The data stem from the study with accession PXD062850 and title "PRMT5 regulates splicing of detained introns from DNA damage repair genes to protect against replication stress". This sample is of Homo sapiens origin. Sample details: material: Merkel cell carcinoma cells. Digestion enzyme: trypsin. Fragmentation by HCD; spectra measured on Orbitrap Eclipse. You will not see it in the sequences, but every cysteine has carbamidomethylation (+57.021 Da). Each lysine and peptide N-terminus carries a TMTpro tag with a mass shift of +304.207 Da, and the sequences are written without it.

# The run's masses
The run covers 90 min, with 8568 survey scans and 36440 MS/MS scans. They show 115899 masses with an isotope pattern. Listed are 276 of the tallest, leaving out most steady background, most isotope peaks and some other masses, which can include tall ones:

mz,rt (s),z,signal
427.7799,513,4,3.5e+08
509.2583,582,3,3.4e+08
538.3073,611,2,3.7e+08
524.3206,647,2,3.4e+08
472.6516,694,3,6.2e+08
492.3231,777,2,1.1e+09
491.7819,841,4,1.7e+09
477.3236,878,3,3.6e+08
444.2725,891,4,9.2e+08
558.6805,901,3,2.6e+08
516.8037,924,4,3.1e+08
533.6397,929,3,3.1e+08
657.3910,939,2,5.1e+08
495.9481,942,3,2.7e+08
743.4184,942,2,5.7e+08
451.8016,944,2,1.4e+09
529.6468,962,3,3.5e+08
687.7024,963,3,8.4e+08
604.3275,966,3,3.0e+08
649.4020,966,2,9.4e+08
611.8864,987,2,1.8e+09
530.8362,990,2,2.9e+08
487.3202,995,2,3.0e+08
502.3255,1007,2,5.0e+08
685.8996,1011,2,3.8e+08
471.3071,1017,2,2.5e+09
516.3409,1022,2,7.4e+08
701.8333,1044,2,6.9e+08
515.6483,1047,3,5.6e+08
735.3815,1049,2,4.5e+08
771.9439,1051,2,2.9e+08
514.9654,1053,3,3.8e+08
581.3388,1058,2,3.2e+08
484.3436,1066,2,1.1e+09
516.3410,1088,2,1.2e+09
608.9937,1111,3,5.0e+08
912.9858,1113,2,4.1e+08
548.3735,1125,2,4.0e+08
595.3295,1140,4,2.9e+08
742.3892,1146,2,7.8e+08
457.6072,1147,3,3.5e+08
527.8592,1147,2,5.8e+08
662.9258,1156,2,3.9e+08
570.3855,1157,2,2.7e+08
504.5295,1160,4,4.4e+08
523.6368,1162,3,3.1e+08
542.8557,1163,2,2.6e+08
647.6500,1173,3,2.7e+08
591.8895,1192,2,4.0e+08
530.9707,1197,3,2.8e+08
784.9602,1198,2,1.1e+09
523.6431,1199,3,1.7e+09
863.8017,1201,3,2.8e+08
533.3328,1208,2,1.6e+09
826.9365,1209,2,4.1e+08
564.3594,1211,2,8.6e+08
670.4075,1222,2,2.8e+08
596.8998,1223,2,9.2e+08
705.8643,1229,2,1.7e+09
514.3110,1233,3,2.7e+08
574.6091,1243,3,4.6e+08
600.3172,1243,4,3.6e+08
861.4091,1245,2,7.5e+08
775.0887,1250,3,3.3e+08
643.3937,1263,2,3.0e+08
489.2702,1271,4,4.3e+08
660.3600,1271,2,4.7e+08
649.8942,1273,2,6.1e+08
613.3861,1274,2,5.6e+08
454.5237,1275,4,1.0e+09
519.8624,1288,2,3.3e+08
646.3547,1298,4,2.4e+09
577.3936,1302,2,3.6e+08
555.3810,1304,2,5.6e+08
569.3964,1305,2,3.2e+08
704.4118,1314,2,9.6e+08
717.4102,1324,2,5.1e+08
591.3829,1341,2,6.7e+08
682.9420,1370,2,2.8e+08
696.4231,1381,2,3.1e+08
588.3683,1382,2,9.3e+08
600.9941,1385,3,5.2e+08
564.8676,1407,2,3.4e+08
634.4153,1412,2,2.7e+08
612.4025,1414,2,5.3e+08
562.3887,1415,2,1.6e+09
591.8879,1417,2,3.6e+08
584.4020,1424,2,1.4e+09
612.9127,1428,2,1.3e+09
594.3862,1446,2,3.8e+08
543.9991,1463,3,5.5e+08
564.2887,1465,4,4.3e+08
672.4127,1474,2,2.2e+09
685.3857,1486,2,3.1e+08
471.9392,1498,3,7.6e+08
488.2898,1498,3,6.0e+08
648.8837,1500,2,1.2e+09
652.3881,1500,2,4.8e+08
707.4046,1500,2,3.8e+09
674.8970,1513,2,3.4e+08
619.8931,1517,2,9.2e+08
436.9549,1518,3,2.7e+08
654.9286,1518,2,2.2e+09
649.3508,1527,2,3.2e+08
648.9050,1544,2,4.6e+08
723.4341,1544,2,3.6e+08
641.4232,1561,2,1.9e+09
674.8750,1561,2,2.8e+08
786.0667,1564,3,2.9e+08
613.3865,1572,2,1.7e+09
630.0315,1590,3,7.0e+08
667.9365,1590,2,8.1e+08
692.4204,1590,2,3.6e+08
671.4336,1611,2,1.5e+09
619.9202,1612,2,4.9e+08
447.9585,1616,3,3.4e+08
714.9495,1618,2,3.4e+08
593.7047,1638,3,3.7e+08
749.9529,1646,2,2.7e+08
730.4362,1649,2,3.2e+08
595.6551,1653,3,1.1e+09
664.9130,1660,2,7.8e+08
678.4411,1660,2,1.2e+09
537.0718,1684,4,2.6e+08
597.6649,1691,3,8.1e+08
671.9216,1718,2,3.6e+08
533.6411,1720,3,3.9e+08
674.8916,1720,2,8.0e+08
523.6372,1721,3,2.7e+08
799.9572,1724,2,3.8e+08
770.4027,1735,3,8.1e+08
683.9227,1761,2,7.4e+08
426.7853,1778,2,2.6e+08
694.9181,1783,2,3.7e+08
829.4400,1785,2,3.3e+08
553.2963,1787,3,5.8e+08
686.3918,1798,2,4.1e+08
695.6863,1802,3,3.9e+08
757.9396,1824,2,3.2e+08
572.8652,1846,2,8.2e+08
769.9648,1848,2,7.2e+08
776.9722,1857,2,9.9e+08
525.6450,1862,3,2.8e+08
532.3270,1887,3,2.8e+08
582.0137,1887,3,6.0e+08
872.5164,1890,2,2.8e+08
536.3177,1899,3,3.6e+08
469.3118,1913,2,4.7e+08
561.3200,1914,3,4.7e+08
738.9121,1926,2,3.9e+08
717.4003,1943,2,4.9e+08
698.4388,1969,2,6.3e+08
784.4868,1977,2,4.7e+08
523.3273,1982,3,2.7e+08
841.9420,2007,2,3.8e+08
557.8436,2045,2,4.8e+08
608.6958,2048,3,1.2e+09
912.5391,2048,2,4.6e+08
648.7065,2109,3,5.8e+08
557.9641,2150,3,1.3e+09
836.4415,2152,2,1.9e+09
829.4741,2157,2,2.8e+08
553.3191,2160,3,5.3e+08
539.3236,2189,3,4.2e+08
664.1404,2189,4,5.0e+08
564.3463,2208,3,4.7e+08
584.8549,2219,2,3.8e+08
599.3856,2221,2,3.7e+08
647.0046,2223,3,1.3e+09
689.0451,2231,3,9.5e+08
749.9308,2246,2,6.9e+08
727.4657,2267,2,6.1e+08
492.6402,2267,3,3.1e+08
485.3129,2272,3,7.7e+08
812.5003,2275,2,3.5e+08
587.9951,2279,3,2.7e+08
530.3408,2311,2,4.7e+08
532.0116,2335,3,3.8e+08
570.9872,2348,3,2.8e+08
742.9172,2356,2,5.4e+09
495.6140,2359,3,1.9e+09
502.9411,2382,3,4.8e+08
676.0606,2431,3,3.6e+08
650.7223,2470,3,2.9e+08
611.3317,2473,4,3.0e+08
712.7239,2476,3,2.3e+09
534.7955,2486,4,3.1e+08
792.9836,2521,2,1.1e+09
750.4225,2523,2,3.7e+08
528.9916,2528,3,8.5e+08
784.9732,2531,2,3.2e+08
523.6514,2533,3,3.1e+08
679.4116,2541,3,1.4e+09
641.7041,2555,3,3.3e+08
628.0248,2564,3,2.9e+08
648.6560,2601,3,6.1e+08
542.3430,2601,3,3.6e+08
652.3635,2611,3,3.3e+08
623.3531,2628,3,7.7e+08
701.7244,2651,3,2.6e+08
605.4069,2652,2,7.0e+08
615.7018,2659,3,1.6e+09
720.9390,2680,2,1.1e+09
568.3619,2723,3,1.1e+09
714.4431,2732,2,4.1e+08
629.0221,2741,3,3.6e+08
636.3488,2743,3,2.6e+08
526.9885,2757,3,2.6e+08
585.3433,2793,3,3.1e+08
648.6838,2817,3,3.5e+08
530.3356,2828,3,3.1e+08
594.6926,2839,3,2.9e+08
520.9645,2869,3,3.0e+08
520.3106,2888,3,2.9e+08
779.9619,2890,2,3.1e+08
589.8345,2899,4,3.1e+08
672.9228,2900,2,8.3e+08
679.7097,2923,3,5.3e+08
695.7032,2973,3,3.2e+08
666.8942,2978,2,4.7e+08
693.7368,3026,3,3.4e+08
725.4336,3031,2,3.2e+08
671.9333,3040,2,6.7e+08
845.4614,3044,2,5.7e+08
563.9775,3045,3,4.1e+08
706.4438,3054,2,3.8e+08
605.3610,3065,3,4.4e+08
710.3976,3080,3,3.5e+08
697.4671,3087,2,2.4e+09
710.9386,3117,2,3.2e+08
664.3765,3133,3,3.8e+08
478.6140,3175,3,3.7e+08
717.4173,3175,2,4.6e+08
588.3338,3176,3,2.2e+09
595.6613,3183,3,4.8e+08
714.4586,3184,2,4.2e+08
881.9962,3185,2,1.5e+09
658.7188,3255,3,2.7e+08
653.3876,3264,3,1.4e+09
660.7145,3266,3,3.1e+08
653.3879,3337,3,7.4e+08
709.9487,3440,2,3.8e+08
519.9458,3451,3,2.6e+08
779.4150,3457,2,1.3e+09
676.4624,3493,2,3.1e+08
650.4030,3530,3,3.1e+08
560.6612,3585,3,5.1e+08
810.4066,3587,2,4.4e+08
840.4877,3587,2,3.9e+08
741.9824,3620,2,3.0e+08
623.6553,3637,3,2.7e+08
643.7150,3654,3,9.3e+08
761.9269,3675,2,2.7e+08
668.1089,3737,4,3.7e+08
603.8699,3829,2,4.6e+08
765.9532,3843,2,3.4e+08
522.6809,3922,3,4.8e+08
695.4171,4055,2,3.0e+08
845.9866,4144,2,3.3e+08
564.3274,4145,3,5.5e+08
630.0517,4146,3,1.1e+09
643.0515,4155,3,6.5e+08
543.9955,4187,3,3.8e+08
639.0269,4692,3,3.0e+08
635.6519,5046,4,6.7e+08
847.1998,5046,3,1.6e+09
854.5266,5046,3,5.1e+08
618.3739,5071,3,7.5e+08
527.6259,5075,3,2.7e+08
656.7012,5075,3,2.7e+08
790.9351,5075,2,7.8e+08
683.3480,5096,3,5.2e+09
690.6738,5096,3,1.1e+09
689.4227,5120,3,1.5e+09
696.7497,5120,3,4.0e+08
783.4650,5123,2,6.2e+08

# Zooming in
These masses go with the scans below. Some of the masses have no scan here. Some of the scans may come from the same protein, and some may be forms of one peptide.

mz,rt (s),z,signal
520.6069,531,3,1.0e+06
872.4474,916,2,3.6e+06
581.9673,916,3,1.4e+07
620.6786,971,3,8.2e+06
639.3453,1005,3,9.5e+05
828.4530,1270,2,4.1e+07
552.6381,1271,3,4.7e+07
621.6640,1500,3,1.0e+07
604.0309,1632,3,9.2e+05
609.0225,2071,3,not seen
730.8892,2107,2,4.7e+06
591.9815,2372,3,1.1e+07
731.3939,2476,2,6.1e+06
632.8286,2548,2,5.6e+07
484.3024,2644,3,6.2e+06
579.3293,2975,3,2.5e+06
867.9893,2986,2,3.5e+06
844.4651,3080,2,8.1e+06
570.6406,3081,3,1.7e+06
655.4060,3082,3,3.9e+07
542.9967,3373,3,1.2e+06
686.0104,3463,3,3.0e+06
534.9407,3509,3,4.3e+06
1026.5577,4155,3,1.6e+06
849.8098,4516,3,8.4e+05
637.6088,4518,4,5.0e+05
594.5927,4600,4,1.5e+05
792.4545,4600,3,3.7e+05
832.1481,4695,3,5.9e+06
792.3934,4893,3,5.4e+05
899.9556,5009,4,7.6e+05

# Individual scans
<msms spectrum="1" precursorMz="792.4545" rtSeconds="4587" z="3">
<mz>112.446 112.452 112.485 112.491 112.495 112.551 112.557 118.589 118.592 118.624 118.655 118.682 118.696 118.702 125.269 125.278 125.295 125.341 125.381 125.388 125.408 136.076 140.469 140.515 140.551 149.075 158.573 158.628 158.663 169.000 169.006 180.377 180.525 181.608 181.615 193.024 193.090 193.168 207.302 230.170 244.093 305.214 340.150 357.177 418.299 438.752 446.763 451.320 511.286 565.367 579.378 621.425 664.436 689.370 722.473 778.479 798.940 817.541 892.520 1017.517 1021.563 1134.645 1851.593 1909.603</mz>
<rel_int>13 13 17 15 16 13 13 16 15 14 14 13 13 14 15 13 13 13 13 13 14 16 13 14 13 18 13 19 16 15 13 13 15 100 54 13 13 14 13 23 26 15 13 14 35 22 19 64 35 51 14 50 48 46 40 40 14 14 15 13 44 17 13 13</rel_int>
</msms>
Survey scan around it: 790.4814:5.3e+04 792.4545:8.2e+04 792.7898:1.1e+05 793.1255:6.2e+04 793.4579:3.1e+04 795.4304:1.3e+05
Fragment ions:
| m/z | ion |
|---|---|
| 451.320 | y1 |
| 621.425 | y3 |
| 722.473 | y4 |
| 418.299 | b1 |
| 565.367 | b2 |
| 664.436 | b3 |
| 778.479 | b4 |
| 892.520 | b5 |
| 1021.563 | b6 |
| 1134.645 | b7 |
| 357.177 | int(NEL) |
| 136.076 | imm(Y) |
| 305.214 | intact tag |
Suggested sequence: IFVNNELNELYTGLK
Assignment confidence: 0.99
Source protein: 12S rRNA N(4)-cytidine methyltransferase METTL15 (METTL15, A6NJ78)

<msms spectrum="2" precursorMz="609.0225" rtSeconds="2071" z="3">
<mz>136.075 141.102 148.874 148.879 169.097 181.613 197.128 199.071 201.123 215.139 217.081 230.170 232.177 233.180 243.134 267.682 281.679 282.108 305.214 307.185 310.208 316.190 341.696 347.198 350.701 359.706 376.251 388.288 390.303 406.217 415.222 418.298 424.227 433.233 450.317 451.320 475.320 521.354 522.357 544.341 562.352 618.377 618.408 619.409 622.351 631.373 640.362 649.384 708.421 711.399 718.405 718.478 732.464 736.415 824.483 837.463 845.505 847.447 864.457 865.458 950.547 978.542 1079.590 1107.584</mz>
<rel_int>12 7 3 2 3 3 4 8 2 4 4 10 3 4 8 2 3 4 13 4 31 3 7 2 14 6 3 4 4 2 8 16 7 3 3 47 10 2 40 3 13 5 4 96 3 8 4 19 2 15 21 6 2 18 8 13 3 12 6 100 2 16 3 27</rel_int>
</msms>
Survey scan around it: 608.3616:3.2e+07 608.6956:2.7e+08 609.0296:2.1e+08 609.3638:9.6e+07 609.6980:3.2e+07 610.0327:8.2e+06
Fragment ions:
| m/z | ion |
|---|---|
| 451.320 | y1 |
| 522.357 | y2 |
| 619.409 | y3 |
| 310.208 | y3++ |
| 718.478 | y4 |
| 418.298 | b1 |
| 475.320 | b2 |
| 562.352 | b3 |
| 649.384 | b4 |
| 736.415 | b5 |
| 865.458 | b6 |
| 978.542 | b7 |
| 1107.584 | b8 |
| 544.341 | b3-H2O |
| 631.373 | b4-H2O |
| 718.405 | b5-H2O |
| 847.447 | b6-H2O |
| 390.303 | a1 |
| 708.421 | a5 |
| 837.463 | a6 |
| 950.547 | a7 |
| 1079.590 | a8 |
| 141.102 | int(PA-CO) |
| 169.097 | int(PA) |
| 197.128 | int(VP) |
| 199.071 | int(SE-H2O) |
| 215.139 | int(EI-CO) |
| 217.081 | int(SE) |
| 243.134 | int(EI) |
| 305.214 | intact tag |
Suggested sequence: LGSSSEIEVPAK
Assignment confidence: 0.99
Source protein: MICOS complex subunit MIC27 (APOOL, Q6UXV4)

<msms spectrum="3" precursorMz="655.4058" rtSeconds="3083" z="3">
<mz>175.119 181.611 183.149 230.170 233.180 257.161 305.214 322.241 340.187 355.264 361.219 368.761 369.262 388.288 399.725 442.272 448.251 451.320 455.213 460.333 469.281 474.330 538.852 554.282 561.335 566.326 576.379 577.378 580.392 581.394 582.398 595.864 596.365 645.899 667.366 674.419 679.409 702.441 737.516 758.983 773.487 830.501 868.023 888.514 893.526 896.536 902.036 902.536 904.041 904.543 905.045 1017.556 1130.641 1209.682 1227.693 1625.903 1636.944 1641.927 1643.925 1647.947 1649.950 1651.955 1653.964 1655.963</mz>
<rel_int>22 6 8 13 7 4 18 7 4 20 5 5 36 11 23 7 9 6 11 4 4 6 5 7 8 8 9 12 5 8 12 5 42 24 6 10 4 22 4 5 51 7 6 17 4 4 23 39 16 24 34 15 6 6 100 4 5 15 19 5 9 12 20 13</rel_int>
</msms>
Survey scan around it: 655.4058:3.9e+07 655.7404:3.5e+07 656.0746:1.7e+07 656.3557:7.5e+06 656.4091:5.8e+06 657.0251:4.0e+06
Fragment ions:
| m/z | ion |
|---|---|
| 175.119 | y1 |
| 361.219 | y3 |
| 448.251 | y4 |
| 561.335 | y5 |
| 674.419 | y6 |
| 773.487 | y7 |
| 888.514 | y8 |
| 1017.556 | y9 |
| 1130.641 | y10 |
| 1227.693 | y11 |
| 737.516 | b1 |
| 369.262 | b1++ |
| 474.330 | b3++ |
| 538.852 | b4++ |
| 596.365 | b5++ |
| 645.899 | b6++ |
| 702.441 | b7++ |
| 758.983 | b8++ |
| 257.161 | y2-NH3 |
| 1209.682 | y11-H2O |
| 340.187 | int(PIE) |
| 455.213 | int(PIED) |
| 554.282 | int(PIEDV) |
| 667.366 | int(PIEDVL) |
| 305.214 | intact tag |
Suggested sequence: KPIEDVLLSSVR
Assignment confidence: 0.99
Source protein: Phosducin-like protein 3 (PDCL3, Q9H2J4)

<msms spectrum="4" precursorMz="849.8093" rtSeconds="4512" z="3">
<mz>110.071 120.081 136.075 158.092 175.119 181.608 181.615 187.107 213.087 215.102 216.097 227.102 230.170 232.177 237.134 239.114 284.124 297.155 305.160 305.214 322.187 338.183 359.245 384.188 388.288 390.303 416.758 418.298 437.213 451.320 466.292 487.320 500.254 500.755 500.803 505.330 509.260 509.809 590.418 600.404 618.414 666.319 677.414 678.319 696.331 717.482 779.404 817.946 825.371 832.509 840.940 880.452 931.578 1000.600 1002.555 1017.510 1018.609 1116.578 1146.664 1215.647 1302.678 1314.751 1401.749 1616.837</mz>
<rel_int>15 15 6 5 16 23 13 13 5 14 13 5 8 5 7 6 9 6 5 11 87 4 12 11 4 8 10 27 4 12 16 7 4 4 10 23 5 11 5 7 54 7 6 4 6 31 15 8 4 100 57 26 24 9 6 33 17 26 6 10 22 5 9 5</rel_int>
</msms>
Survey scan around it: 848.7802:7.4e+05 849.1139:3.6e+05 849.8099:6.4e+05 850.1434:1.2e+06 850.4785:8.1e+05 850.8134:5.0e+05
Fragment ions:
| m/z | ion |
|---|---|
| 175.119 | y1 |
| 322.187 | y2 |
| 437.213 | y3 |
| 666.319 | y5 |
| 779.404 | y6 |
| 880.452 | y7 |
| 1017.510 | y8 |
| 509.260 | y8++ |
| 1116.578 | y9 |
| 1215.647 | y10 |
| 1302.678 | y11 |
| 1401.749 | y12 |
| 1616.837 | y14 |
| 418.298 | b1 |
| 505.330 | b2 |
| 618.414 | b3 |
| 717.482 | b4 |
| 832.509 | b5 |
| 931.578 | b6 |
| 1018.609 | b7 |
| 1146.664 | b8 |
| 158.092 | y1-NH3 |
| 305.160 | y2-NH3 |
| 500.254 | y8-H2O++ |
| 487.320 | b2-H2O |
| 600.404 | b3-H2O |
| 1000.600 | b7-H2O |
| 1314.751 | b10-H2O |
| 390.303 | a1 |
| 590.418 | a3 |
| 187.107 | int(VS) |
| 215.102 | int(VD) |
| 216.097 | int(SQ) |
| 237.134 | int(VH) |
| 239.114 | int(HT) |
| 338.183 | int(VHT) |
| 110.071 | imm(H) |
| 120.081 | imm(F) |
| 305.214 | intact tag |
| 500.755 | y8-H2O++ iso1 |
Suggested sequence: LSLVDVSQVSVVHTLQTDFR
Assignment confidence: 0.99
Source protein: SPRY domain-containing protein 4 (SPRYD4, Q8WW59)

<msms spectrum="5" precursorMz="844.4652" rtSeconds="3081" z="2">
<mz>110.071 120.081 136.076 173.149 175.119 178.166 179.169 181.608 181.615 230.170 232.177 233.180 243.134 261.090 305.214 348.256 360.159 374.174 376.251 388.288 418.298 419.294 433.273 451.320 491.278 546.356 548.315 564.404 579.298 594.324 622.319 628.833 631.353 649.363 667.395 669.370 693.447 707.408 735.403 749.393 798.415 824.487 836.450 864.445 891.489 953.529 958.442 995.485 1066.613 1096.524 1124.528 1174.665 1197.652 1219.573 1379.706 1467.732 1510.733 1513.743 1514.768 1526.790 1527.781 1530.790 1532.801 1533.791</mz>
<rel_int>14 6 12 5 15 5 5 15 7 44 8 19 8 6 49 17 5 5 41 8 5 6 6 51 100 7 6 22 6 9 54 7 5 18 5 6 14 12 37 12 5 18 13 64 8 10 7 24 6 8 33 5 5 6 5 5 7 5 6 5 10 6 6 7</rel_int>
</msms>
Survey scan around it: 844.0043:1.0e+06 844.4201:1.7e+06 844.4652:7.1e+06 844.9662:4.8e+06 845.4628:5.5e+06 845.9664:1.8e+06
Fragment ions:
| m/z | ion |
|---|---|
| 451.320 | y1 |
| 564.404 | y2 |
| 693.447 | y3 |
| 824.487 | y4 |
| 953.529 | y5 |
| 1066.613 | y6 |
| 1197.652 | y7 |
| 376.251 | b1 |
| 491.278 | b2 |
| 622.319 | b3 |
| 735.403 | b4 |
| 864.445 | b5 |
| 995.485 | b6 |
| 1124.528 | b7 |
| 348.256 | a1 |
| 594.324 | a3 |
| 707.408 | a4 |
| 836.450 | a5 |
| 243.134 | int(LE) |
| 261.090 | int(EM) |
| 360.159 | int(DML) |
| 374.174 | int(MLE) |
| 305.214 | intact tag |
Suggested sequence: ADMLEMELK
Assignment confidence: 0.99
Source protein: Mitotic spindle assembly checkpoint protein MAD1 (MAD1L1, Q9Y6D9)

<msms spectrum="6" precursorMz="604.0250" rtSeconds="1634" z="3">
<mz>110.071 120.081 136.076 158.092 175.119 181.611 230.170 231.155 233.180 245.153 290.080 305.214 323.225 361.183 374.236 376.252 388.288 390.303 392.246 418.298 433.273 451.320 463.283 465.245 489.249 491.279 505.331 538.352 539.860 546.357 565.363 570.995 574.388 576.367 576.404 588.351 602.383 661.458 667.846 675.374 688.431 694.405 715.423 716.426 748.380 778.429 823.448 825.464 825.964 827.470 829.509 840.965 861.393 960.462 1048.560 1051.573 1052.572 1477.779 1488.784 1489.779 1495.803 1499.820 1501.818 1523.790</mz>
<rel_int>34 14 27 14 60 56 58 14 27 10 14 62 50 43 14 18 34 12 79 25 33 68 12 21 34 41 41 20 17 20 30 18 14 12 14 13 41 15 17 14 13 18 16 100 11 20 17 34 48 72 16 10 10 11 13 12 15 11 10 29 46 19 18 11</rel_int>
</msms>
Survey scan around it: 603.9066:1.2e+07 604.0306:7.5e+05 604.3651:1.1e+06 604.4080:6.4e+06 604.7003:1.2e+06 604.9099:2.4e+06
Fragment ions:
| m/z | ion |
|---|---|
| 175.119 | y1 |
| 361.183 | y3 |
| 861.393 | y7 |
| 960.462 | y8 |
| 418.298 | b1 |
| 539.860 | b4++ |
| 158.092 | y1-NH3 |
| 390.303 | a1 |
| 305.214 | intact tag |
Suggested sequence: LKVEELEGER
Assignment confidence: 0.99
Source protein: Mitotic spindle assembly checkpoint protein MAD1 (MAD1L1, Q9Y6D9)

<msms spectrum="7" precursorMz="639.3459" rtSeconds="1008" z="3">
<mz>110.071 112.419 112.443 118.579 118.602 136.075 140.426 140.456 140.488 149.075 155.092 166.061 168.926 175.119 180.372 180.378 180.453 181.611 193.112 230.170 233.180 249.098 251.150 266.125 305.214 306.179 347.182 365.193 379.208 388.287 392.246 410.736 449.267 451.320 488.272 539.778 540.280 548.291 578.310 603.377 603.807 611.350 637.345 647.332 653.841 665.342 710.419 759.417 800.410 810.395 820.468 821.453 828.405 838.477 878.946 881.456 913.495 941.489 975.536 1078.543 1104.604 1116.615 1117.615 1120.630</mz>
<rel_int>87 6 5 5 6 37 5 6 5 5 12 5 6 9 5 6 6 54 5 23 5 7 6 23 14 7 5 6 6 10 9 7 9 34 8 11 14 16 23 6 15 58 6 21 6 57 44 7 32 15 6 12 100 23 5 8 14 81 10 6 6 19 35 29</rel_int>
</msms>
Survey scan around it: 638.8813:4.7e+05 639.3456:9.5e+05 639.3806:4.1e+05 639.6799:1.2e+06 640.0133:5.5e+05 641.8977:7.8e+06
Fragment ions:
| m/z | ion |
|---|---|
| 451.320 | y1 |
| 611.350 | y2 |
| 306.179 | y2++ |
| 710.419 | y3 |
| 838.477 | y4 |
| 975.536 | y5 |
| 488.272 | y5++ |
| 392.246 | b1 |
| 449.267 | b2 |
| 578.310 | b3 |
| 665.342 | b4 |
| 828.405 | b5 |
| 941.489 | b6 |
| 1078.543 | b7 |
| 539.778 | b7++ |
| 603.807 | b8++ |
| 820.468 | y4-H2O |
| 821.453 | y4-NH3 |
| 647.332 | b4-H2O |
| 810.395 | b5-H2O |
| 637.345 | a4 |
| 800.410 | a5 |
| 913.495 | a6 |
| 251.150 | int(IH) |
| 266.125 | int(HQ) |
| 365.193 | int(HQV) |
| 379.208 | int(IHQ) |
| 110.071 | imm(H) |
| 136.075 | imm(Y) |
| 305.214 | intact tag |
| 540.280 | b7++ iso1 |
Suggested sequence: SGESYIHQVCK
Assignment confidence: 0.99
Source protein: Armadillo repeat-containing X-linked protein 5 (ARMCX5, Q6P1M9)

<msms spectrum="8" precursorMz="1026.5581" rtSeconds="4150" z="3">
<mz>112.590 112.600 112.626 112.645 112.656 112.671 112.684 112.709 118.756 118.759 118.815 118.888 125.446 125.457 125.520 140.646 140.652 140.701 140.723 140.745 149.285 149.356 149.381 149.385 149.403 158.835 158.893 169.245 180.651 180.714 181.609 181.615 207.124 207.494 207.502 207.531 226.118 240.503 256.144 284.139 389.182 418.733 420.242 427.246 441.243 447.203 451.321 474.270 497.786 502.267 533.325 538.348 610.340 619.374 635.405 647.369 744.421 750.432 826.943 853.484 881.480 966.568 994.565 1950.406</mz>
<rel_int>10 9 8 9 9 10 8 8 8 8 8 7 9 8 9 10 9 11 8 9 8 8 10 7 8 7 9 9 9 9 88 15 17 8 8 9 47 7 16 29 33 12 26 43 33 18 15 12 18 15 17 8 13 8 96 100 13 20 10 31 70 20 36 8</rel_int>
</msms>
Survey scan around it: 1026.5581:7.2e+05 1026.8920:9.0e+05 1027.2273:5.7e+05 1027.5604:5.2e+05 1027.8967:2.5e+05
Fragment ions:
| m/z | ion |
|---|---|
| 451.321 | y1 |
| 538.348 | y2 |
| 635.405 | y3 |
| 750.432 | y4 |
| 420.242 | b1 |
| 533.325 | b2 |
| 647.369 | b3 |
| 744.421 | b4 |
| 881.480 | b5 |
| 441.243 | b5++ |
| 994.565 | b6 |
| 497.786 | b6++ |
| 610.340 | b8++ |
| 619.374 | a3 |
| 853.484 | a5 |
| 966.568 | a6 |
| 226.118 | int(PQ) |
| 256.144 | int(PW-CO) |
| 284.139 | int(PW) |
| 389.182 | int(PQY) |
| 447.203 | int(PWY) |
| 502.267 | int(IPQY) |
Suggested sequence: DINPHIPQYISSVPWYIDPSK
Assignment confidence: 0.99
Source protein: Pre-mRNA-splicing factor SLU7 (SLU7, O95391)

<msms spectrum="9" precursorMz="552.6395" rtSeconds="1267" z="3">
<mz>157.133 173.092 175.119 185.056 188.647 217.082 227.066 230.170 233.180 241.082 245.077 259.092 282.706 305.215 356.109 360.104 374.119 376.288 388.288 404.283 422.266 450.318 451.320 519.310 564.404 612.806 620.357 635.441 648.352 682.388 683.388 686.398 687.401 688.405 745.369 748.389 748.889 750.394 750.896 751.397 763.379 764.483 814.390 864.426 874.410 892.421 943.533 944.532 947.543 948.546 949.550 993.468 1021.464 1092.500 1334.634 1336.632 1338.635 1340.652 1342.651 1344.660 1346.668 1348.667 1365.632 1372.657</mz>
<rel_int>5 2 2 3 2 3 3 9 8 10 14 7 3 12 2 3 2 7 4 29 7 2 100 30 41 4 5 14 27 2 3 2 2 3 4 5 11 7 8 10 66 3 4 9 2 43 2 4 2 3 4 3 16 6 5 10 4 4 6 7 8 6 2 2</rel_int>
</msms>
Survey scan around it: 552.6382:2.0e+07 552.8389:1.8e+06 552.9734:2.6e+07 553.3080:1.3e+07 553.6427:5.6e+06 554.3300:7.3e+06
Fragment ions:
| m/z | ion |
|---|---|
| 451.320 | y1 |
| 564.404 | y2 |
| 282.706 | y2++ |
| 635.441 | y3 |
| 764.483 | y4 |
| 404.283 | b1 |
| 519.310 | b2 |
| 648.352 | b3 |
| 763.379 | b4 |
| 892.421 | b5 |
| 1021.464 | b6 |
| 1092.500 | b7 |
| 745.369 | b4-H2O |
| 874.410 | b5-H2O |
| 376.288 | a1 |
| 620.357 | a3 |
| 864.426 | a5 |
| 993.468 | a6 |
| 217.082 | int(DE-CO) |
| 227.066 | int(DE-H2O) |
| 241.082 | int(EE-H2O) |
| 245.077 | int(DE) |
| 259.092 | int(EE) |
| 356.109 | int(EDE-H2O) |
| 360.104 | int(DED) |
| 374.119 | int(EDE) |
| 305.215 | intact tag |
Suggested sequence: VDEDEEALK
Assignment confidence: 0.99
Source protein: Charged multivesicular body protein 4a (CHMP4A, Q9BY43)

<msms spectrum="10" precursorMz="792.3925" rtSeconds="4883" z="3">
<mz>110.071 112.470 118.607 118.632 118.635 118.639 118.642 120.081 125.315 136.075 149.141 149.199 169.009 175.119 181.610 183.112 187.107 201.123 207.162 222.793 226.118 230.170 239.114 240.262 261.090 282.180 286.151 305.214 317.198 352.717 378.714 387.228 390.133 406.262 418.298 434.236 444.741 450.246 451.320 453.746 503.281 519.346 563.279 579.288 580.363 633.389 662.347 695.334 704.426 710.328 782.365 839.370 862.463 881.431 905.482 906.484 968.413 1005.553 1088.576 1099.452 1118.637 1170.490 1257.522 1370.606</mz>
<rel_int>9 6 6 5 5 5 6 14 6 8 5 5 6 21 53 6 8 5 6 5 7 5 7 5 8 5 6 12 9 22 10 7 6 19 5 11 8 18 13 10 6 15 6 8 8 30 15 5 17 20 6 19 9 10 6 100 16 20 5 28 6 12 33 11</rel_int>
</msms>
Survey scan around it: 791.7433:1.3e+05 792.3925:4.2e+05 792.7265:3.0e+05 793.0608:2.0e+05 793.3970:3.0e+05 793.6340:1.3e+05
Fragment ions:
| m/z | ion |
|---|---|
| 175.119 | y1 |
| 450.246 | y3 |
| 579.288 | y4 |
| 710.328 | y5 |
| 839.370 | y6 |
| 968.413 | y7 |
| 1099.452 | y8 |
| 1170.490 | y9 |
| 1257.522 | y10 |
| 1370.606 | y11 |
| 406.262 | b1 |
| 519.346 | b2 |
| 633.389 | b3 |
| 704.426 | b4 |
| 906.484 | b6 |
| 1005.553 | b7 |
| 1118.637 | b8 |
| 286.151 | y2-NH3 |
| 183.112 | int(LS-H2O) |
| 201.123 | int(LS) |
| 261.090 | int(ME) |
| 390.133 | int(MEE) |
| 120.081 | imm(F) |
| 305.214 | intact tag |
Suggested sequence: TLNASDVLSAMEEMEFQR
Assignment confidence: 0.99
Source protein: DNA polymerase epsilon subunit 3 (POLE3, Q9NRF9)

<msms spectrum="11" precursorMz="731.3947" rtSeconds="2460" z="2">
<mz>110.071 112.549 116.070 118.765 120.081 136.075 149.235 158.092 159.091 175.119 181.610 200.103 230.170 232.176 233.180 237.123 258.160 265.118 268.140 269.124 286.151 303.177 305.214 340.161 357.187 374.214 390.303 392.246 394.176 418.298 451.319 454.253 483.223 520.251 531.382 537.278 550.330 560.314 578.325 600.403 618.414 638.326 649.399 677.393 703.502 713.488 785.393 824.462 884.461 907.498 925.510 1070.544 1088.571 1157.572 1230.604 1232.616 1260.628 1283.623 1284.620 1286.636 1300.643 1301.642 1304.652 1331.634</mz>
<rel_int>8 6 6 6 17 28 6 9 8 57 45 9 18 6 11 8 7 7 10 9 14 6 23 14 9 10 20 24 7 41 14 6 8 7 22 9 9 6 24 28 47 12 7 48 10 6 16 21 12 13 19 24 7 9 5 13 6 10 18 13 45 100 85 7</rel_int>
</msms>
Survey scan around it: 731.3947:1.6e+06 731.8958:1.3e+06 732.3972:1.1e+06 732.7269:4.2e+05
Fragment ions:
| m/z | ion |
|---|---|
| 175.119 | y1 |
| 303.177 | y2 |
| 374.214 | y3 |
| 537.278 | y4 |
| 638.326 | y5 |
| 785.393 | y6 |
| 884.461 | y7 |
| 1070.544 | y8 |
| 392.246 | b1 |
| 578.325 | b2 |
| 677.393 | b3 |
| 824.462 | b4 |
| 925.510 | b5 |
| 1088.571 | b6 |
| 158.092 | y1-NH3 |
| 286.151 | y2-NH3 |
| 357.187 | y3-NH3 |
| 520.251 | y4-NH3 |
| 560.314 | b2-H2O |
| 907.498 | b5-H2O |
| 550.330 | a2 |
| 649.399 | a3 |
| 483.223 | int(FTYA) |
| 120.081 | imm(F) |
| 136.075 | imm(Y) |
| 159.091 | imm(W) |
| 305.214 | intact tag |
Suggested sequence: SWVFTYAQR
Assignment confidence: 0.99
Source protein: SPRY domain-containing protein 4 (SPRYD4, Q8WW59)

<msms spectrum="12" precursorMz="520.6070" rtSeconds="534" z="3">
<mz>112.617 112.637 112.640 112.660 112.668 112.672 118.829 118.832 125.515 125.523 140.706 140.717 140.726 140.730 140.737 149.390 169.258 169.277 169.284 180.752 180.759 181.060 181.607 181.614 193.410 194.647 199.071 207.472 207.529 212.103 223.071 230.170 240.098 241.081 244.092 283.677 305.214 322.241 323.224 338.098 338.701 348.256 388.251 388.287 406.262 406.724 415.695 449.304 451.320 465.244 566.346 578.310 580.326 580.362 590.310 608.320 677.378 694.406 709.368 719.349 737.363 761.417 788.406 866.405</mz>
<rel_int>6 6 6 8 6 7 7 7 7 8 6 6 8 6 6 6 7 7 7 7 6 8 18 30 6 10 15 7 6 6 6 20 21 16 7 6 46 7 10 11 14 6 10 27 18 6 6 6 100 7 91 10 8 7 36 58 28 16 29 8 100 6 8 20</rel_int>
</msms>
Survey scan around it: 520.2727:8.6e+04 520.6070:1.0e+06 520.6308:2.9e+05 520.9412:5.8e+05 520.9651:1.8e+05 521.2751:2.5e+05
Fragment ions:
| m/z | ion |
|---|---|
| 451.320 | y1 |
| 566.346 | y2 |
| 283.677 | y2++ |
| 694.406 | y3 |
| 406.262 | b1 |
| 608.320 | b3 |
| 737.363 | b4 |
| 866.405 | b5 |
| 677.378 | y3-NH3 |
| 338.701 | y3-H2O++ |
| 590.310 | b3-H2O |
| 719.349 | b4-H2O |
| 580.326 | a3 |
| 709.368 | a4 |
| 244.092 | int(QD) |
| 305.214 | intact tag |
Suggested sequence: TDSEEQDK
Assignment confidence: 0.99
Source protein: DNA polymerase epsilon subunit 3 (POLE3, Q9NRF9)

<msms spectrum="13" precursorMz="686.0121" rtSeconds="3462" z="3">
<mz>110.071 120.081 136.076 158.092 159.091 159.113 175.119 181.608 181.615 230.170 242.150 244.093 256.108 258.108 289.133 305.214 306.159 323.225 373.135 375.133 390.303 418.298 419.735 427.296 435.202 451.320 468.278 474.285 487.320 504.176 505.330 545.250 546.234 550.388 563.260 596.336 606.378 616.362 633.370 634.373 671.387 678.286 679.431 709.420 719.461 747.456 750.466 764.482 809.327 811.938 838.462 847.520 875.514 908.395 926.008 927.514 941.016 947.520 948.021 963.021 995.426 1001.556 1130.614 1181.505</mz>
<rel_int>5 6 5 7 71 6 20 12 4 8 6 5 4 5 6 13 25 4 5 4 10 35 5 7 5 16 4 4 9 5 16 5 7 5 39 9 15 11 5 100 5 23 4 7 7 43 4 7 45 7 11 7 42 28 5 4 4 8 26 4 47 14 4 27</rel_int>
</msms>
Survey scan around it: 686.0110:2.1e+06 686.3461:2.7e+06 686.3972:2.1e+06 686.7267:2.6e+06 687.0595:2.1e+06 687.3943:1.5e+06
Fragment ions:
| m/z | ion |
|---|---|
| 175.119 | y1 |
| 306.159 | y2 |
| 435.202 | y3 |
| 563.260 | y4 |
| 678.286 | y5 |
| 809.327 | y6 |
| 908.395 | y7 |
| 995.426 | y8 |
| 1181.505 | y9 |
| 418.298 | b1 |
| 505.330 | b2 |
| 634.373 | b3 |
| 747.456 | b4 |
| 875.514 | b5 |
| 158.092 | y1-NH3 |
| 289.133 | y2-NH3 |
| 545.250 | y4-H2O |
| 546.234 | y4-NH3 |
| 487.320 | b2-H2O |
| 616.362 | b3-H2O |
| 1130.614 | b7-H2O |
| 390.303 | a1 |
| 606.378 | a3 |
| 719.461 | a4 |
| 847.520 | a5 |
| 242.150 | int(LQ) |
| 244.093 | int(DQ) |
| 258.108 | int(QE) |
| 373.135 | int(DQE) |
| 375.133 | int(MDQ) |
| 504.176 | int(MDQE) |
| 159.091 | imm(W) |
| 305.214 | intact tag |
Suggested sequence: ISELQWSVMDQEMR
Assignment confidence: 0.99
Source protein: Mitotic spindle assembly checkpoint protein MAD1 (MAD1L1, Q9Y6D9)

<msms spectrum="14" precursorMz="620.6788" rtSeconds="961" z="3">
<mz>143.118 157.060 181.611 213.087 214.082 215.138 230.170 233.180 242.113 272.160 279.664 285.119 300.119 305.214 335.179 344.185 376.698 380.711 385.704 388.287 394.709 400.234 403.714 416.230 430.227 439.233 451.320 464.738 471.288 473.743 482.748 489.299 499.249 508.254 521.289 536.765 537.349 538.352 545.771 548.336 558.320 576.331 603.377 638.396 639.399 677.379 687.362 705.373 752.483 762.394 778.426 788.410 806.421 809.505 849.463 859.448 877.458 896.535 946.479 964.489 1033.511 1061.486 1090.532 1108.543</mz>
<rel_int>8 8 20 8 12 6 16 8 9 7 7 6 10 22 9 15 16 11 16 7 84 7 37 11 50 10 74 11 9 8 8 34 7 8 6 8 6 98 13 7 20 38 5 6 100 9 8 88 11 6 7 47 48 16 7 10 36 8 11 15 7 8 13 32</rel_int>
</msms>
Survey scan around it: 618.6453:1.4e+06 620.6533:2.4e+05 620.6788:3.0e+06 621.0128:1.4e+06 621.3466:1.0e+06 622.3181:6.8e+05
Fragment ions: no assignments
Suggested sequence: unidentified

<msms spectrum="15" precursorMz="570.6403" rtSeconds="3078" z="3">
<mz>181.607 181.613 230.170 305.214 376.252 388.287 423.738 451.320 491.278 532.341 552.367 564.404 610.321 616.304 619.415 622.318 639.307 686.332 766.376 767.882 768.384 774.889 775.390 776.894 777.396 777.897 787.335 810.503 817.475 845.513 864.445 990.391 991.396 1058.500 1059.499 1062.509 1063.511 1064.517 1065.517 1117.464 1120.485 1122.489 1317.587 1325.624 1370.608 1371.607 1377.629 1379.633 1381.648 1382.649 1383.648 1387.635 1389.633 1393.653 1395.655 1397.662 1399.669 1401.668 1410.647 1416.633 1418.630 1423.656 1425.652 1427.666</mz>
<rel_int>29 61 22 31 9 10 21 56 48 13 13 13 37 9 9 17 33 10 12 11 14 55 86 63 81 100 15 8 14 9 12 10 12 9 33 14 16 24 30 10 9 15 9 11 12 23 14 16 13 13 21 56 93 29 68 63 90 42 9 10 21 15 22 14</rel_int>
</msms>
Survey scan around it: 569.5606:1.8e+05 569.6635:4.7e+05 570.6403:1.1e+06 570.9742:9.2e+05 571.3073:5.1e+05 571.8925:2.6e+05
Fragment ions:
| m/z | ion |
|---|---|
| 451.320 | y1 |
| 564.404 | y2 |
| 423.738 | y4++ |
| 610.321 | y7++ |
| 376.252 | b1 |
| 491.278 | b2 |
| 622.318 | b3 |
| 864.445 | b5 |
| 305.214 | intact tag |
Suggested sequence: ADMLEMELK plus a sodium ion in place of a proton (+21.982 Da), site not determined
Assignment confidence: 0.40
Source protein: Mitotic spindle assembly checkpoint protein MAD1 (MAD1L1, Q9Y6D9), if the peptide is right

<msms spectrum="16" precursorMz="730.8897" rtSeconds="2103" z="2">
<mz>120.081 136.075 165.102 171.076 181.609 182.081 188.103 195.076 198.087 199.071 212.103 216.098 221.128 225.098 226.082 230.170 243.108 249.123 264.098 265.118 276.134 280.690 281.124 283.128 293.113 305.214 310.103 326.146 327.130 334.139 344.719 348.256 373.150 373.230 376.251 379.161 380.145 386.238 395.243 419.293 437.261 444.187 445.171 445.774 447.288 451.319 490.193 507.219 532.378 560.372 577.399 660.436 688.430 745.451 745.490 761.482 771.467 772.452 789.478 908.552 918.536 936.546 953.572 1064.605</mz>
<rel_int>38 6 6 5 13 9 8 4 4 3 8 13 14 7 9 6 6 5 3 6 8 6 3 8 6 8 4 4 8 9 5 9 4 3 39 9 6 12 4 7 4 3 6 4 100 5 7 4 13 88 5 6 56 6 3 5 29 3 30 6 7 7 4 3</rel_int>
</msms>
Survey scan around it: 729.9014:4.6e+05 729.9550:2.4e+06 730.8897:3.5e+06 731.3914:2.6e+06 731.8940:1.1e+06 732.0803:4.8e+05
Fragment ions:
| m/z | ion |
|---|---|
| 182.081 | y1 |
| 283.128 | y2 |
| 376.251 | b1 |
| 447.288 | b2 |
| 560.372 | b3 |
| 688.430 | b4 |
| 789.478 | b5 |
| 936.546 | b6 |
| 1064.605 | b7 |
| 265.118 | y2-H2O |
| 379.161 | y3-H2O |
| 380.145 | y3-NH3 |
| 507.219 | y4-H2O |
| 771.467 | b5-H2O |
| 772.452 | b5-NH3 |
| 918.536 | b6-H2O |
| 348.256 | a1 |
| 419.293 | a2 |
| 532.378 | a3 |
| 660.436 | a4 |
| 761.482 | a5 |
| 908.552 | a6 |
| 188.103 | int(NT-CO) |
| 198.087 | int(NT-H2O) |
| 216.098 | int(NT) |
| 221.128 | int(TF-CO) |
| 243.108 | int(QN) |
| 249.123 | int(TF) |
| 276.134 | int(FQ) |
| 120.081 | imm(F) |
| 136.075 | imm(Y) |
| 305.214 | intact tag |
Suggested sequence: AAIQTFQNTY
Assignment confidence: 0.99
Source protein: U5 small nuclear ribonucleoprotein 40 kDa protein (SNRNP40, Q96DI7)

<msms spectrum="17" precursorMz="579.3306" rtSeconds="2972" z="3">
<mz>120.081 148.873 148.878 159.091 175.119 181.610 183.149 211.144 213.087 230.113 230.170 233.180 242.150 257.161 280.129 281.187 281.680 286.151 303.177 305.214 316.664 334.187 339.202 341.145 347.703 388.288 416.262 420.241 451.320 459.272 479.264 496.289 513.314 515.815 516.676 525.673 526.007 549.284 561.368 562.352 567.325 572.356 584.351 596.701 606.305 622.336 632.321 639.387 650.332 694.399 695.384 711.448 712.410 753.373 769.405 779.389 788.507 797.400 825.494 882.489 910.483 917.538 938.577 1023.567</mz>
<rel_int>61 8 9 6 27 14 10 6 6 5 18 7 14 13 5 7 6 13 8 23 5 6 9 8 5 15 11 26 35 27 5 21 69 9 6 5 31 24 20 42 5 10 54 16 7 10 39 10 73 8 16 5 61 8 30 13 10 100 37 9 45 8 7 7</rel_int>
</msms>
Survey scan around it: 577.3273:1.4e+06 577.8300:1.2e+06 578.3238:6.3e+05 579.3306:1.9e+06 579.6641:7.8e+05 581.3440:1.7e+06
Fragment ions:
| m/z | ion |
|---|---|
| 175.119 | y1 |
| 303.177 | y2 |
| 416.262 | y3 |
| 513.314 | y4 |
| 257.161 | y4++ |
| 584.351 | y5 |
| 712.410 | y6 |
| 825.494 | y7 |
| 938.577 | y8 |
| 420.241 | b1 |
| 549.284 | b2 |
| 650.332 | b3 |
| 797.400 | b4 |
| 910.483 | b5 |
| 1023.567 | b6 |
| 286.151 | y2-NH3 |
| 496.289 | y4-NH3 |
| 567.325 | y5-NH3 |
| 695.384 | y6-NH3 |
| 632.321 | b3-H2O |
| 779.389 | b4-H2O |
| 622.336 | a3 |
| 769.405 | a4 |
| 882.489 | a5 |
| 183.149 | int(PL-CO) |
| 211.144 | int(PL) |
| 242.150 | int(LQ) |
| 339.202 | int(PLQ) |
| 120.081 | imm(F) |
| 305.214 | intact tag |
Suggested sequence: DETFLLQAPLQR with an M+1 precursor
Assignment confidence: 0.99
Source protein: Transcription initiation factor TFIID subunit 4 (TAF4, O00268)

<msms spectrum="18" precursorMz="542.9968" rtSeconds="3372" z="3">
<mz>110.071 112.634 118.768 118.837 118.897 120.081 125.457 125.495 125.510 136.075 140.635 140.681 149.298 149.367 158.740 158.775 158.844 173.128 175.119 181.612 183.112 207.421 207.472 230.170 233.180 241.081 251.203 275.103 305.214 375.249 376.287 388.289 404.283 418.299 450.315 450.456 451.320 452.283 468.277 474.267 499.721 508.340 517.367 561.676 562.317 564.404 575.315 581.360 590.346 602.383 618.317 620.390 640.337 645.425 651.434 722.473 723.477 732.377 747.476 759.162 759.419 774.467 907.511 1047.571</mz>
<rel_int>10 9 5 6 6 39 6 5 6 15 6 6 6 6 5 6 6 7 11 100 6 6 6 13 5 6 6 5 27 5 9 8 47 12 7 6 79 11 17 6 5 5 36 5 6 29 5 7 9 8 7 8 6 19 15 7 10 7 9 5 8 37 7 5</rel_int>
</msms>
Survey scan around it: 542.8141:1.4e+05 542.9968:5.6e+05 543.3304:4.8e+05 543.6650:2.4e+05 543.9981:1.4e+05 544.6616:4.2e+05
Fragment ions:
| m/z | ion |
|---|---|
| 451.320 | y1 |
| 564.404 | y2 |
| 651.434 | y3 |
| 722.473 | y4 |
| 404.283 | b1 |
| 517.367 | b2 |
| 645.425 | b3 |
| 774.467 | b4 |
| 376.287 | a1 |
| 305.214 | intact tag |
Suggested sequence: VLQEMASLK
Assignment confidence: 0.99
Source protein: Putative ATP-dependent RNA helicase DHX57 (DHX57, Q6P158)

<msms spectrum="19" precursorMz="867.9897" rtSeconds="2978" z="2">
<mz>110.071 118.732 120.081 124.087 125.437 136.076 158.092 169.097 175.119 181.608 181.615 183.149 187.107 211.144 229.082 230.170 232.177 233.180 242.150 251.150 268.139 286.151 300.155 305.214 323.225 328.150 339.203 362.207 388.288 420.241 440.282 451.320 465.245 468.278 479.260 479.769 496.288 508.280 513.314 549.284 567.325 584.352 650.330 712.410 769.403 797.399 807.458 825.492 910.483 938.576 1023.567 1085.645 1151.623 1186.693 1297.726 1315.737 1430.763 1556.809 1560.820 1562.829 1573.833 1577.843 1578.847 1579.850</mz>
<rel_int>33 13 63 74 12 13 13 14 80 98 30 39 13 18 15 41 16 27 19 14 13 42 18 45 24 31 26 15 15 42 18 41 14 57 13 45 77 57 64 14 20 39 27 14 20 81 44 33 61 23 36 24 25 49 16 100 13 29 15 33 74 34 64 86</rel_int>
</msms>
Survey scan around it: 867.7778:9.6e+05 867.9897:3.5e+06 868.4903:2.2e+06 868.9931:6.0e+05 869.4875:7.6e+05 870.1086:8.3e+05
Fragment ions:
| m/z | ion |
|---|---|
| 175.119 | y1 |
| 513.314 | y4 |
| 584.352 | y5 |
| 712.410 | y6 |
| 825.492 | y7 |
| 938.576 | y8 |
| 1085.645 | y9 |
| 1186.693 | y10 |
| 1315.737 | y11 |
| 420.241 | b1 |
| 549.284 | b2 |
| 650.330 | b3 |
| 797.399 | b4 |
| 910.483 | b5 |
| 1023.567 | b6 |
| 1151.623 | b7 |
| 158.092 | y1-NH3 |
| 286.151 | y2-NH3 |
| 496.288 | y4-NH3 |
| 567.325 | y5-NH3 |
| 1297.726 | y11-H2O |
| 769.403 | a4 |
| 169.097 | int(AP) |
| 183.149 | int(PL-CO) |
| 211.144 | int(PL) |
| 242.150 | int(LQ) |
| 339.203 | int(PLQ) |
| 362.207 | int(TFL) |
| 120.081 | imm(F) |
| 305.214 | intact tag |
Suggested sequence: DETFLLQAPLQR
Assignment confidence: 0.99
Source protein: Transcription initiation factor TFIID subunit 4 (TAF4, O00268)

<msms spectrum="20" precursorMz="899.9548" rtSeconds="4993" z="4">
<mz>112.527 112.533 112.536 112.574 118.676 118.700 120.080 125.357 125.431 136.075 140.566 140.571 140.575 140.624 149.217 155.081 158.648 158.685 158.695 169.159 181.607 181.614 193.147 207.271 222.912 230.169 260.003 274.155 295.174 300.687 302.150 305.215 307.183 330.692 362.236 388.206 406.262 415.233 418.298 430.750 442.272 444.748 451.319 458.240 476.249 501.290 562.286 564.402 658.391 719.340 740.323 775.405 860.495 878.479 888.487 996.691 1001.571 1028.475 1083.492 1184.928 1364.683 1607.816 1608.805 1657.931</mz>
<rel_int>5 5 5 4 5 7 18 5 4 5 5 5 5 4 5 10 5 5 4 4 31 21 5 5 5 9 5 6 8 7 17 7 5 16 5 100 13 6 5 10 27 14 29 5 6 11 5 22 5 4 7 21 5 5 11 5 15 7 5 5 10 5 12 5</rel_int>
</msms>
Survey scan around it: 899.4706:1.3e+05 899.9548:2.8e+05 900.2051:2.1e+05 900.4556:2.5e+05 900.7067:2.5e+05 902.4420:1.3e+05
Fragment ions: no assignments
Suggested sequence: not identified

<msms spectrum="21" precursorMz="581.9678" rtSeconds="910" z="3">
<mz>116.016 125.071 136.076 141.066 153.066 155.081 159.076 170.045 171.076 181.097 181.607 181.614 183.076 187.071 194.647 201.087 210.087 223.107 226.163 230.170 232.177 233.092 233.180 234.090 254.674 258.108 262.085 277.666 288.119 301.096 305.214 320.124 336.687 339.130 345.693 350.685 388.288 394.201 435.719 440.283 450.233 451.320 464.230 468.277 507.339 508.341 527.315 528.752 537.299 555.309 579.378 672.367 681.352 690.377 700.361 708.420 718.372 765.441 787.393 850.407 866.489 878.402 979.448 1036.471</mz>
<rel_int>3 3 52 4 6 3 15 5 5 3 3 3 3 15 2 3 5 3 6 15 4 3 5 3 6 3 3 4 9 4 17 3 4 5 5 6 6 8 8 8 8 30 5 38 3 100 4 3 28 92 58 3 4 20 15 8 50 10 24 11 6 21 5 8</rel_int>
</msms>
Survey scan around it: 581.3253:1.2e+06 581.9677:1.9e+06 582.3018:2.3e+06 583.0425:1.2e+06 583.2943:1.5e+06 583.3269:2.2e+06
Fragment ions:
| m/z | ion |
|---|---|
| 451.320 | y1 |
| 226.163 | y1++ |
| 508.341 | y2 |
| 254.674 | y2++ |
| 579.378 | y3 |
| 708.420 | y4 |
| 765.441 | y5 |
| 866.489 | y6 |
| 468.277 | b1 |
| 555.309 | b2 |
| 718.372 | b3 |
| 878.402 | b4 |
| 979.448 | b5 |
| 1036.471 | b6 |
| 537.299 | b2-H2O |
| 700.361 | b3-H2O |
| 440.283 | a1 |
| 527.315 | a2 |
| 690.377 | a3 |
| 850.407 | a4 |
| 141.066 | int(TG-H2O) |
| 159.076 | int(TG) |
| 183.076 | int(EA-H2O) |
| 187.071 | int(GE) |
| 201.087 | int(EA) |
| 234.090 | int(CT-CO) |
| 258.108 | int(GEA) |
| 262.085 | int(CT) |
| 288.119 | int(TGE) |
| 136.076 | imm(Y) |
| 305.214 | intact tag |
Suggested sequence: YSYCTGEAGK
Assignment confidence: 0.99
Source protein: Pre-mRNA-splicing factor SLU7 (SLU7, O95391)

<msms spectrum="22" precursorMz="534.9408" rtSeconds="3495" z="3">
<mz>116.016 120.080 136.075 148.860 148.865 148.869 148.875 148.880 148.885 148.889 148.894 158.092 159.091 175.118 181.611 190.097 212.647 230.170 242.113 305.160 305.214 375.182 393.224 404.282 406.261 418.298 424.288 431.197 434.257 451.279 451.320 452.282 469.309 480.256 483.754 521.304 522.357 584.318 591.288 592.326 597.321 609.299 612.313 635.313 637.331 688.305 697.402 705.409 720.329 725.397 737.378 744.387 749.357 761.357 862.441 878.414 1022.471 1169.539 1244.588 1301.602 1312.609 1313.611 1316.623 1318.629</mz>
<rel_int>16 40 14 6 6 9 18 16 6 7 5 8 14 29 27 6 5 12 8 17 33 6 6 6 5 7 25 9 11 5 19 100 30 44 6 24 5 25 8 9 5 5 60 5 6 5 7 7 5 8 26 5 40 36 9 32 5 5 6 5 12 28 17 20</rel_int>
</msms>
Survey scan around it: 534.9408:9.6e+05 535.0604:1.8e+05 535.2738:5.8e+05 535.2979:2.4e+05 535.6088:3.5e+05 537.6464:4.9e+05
Fragment ions:
| m/z | ion |
|---|---|
| 175.118 | y1 |
| 393.224 | y3 |
| 480.256 | y4 |
| 609.299 | y5 |
| 878.414 | y7 |
| 452.282 | b1 |
| 612.313 | b2 |
| 725.397 | b3 |
| 158.092 | y1-NH3 |
| 305.160 | y2-NH3 |
| 591.288 | y5-H2O |
| 431.197 | y7-NH3++ |
| 424.288 | a1 |
| 584.318 | a2 |
| 697.402 | a3 |
| 120.080 | imm(F) |
| 159.091 | imm(W) |
| 305.214 | intact tag |
Suggested sequence: FCIWT(-h2o)ESAFR
Assignment confidence: 0.85
Source protein: Large ribosomal subunit protein uL4 (RPL4, P36578)

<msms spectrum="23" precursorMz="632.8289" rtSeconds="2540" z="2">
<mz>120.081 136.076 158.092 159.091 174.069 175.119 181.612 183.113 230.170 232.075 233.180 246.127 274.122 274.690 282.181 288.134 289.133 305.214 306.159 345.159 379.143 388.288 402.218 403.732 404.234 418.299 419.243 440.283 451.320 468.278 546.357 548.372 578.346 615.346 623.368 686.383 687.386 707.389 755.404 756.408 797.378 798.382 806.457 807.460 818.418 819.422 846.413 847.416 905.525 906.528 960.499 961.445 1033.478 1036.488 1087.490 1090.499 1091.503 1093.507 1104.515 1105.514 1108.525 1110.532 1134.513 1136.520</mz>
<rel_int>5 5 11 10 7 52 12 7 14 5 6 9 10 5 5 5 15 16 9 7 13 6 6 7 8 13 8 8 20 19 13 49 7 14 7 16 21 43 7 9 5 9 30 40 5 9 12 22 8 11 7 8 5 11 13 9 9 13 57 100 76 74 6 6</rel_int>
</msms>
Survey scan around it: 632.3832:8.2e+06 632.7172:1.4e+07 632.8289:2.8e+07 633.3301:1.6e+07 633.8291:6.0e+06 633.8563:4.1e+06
Fragment ions:
| m/z | ion |
|---|---|
| 175.119 | y1 |
| 306.159 | y2 |
| 419.243 | y3 |
| 797.378 | y6 |
| 468.278 | b1 |
| 615.346 | b2 |
| 686.383 | b3 |
| 846.413 | b4 |
| 158.092 | y1-NH3 |
| 289.133 | y2-NH3 |
| 402.218 | y3-NH3 |
| 440.283 | a1 |
| 818.418 | a4 |
| 120.081 | imm(F) |
| 136.076 | imm(Y) |
| 305.214 | intact tag |
Suggested sequence: YFACLMR
Assignment confidence: 0.99
Source protein: NADH dehydrogenase [ubiquinone] 1 beta subcomplex subunit 9 (NDUFB9, Q9Y6M9)

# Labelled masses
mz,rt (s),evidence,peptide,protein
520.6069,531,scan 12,TDSEEQDK,POLE3
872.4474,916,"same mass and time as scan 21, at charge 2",YSYCTGEAGK,SLU7
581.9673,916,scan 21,YSYCTGEAGK,SLU7
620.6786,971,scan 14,unassigned,-
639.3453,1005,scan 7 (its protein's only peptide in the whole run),SGESYIHQVCK,ARMCX5 (rests on one peptide)
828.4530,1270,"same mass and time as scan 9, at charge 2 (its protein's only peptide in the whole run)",VDEDEEALK,CHMP4A (rests on one peptide)
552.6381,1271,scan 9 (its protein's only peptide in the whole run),VDEDEEALK,CHMP4A (rests on one peptide)
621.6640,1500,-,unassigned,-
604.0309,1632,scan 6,LKVEELEGER,MAD1L1
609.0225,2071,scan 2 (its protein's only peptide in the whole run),LGSSSEIEVPAK,APOOL (rests on one peptide)
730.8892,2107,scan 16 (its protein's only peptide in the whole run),AAIQTFQNTY,SNRNP40 (rests on one peptide)
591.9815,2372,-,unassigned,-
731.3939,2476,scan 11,SWVFTYAQR,SPRYD4
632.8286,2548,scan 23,YFACLMR,NDUFB9
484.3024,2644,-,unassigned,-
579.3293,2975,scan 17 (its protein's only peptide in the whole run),DETFLLQAPLQR with an M+1 precursor,TAF4 (rests on one peptide)
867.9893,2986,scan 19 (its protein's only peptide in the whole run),DETFLLQAPLQR,TAF4 (rests on one peptide)
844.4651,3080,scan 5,ADMLEMELK,MAD1L1
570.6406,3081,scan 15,ADMLEMELK with a sodium ion in place of a proton (+21.982 Da); the site is not settled (only a guess),"MAD1L1, if the peptide is right"
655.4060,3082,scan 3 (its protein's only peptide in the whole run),KPIEDVLLSSVR,PDCL3 (rests on one peptide)
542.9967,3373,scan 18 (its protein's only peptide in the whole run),VLQEMASLK,DHX57 (rests on one peptide)
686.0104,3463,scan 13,ISELQWSVMDQEMR,MAD1L1
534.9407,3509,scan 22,FCIWT(-h2o)ESAFR,RPL4
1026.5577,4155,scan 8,DINPHIPQYISSVPWYIDPSK,SLU7
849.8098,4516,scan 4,LSLVDVSQVSVVHTLQTDFR,SPRYD4
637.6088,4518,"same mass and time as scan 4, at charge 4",LSLVDVSQVSVVHTLQTDFR,SPRYD4
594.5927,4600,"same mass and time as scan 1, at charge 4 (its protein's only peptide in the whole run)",IFVNNELNELYTGLK,METTL15 (rests on one peptide)
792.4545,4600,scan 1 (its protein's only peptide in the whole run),IFVNNELNELYTGLK,METTL15 (rests on one peptide)
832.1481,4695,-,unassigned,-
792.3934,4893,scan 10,TLNASDVLSAMEEMEFQR,POLE3
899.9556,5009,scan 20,unassigned,-

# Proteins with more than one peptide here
- Scans 4 and 11: 2 peptides of SPRY domain-containing protein 4 (SPRYD4, Q8WW59). These scans cover residues 121-129 and 162-181 of its 207 residues.
- Scans 5, 6 and 13: 3 peptides of Mitotic spindle assembly checkpoint protein MAD1 (MAD1L1, Q9Y6D9). These scans cover residues 166-179, 470-478 and 503-512 of its 718 residues. Scan 15 may belong here too.
- Scans 8 and 21: 2 peptides of Pre-mRNA-splicing factor SLU7 (SLU7, O95391). These scans cover residues 58-78 and 452-461 of its 586 residues.
- Scans 10 and 12: 2 peptides of DNA polymerase epsilon subunit 3 (POLE3, Q9NRF9). These scans cover residues 63-80 and 114-121 of its 147 residues.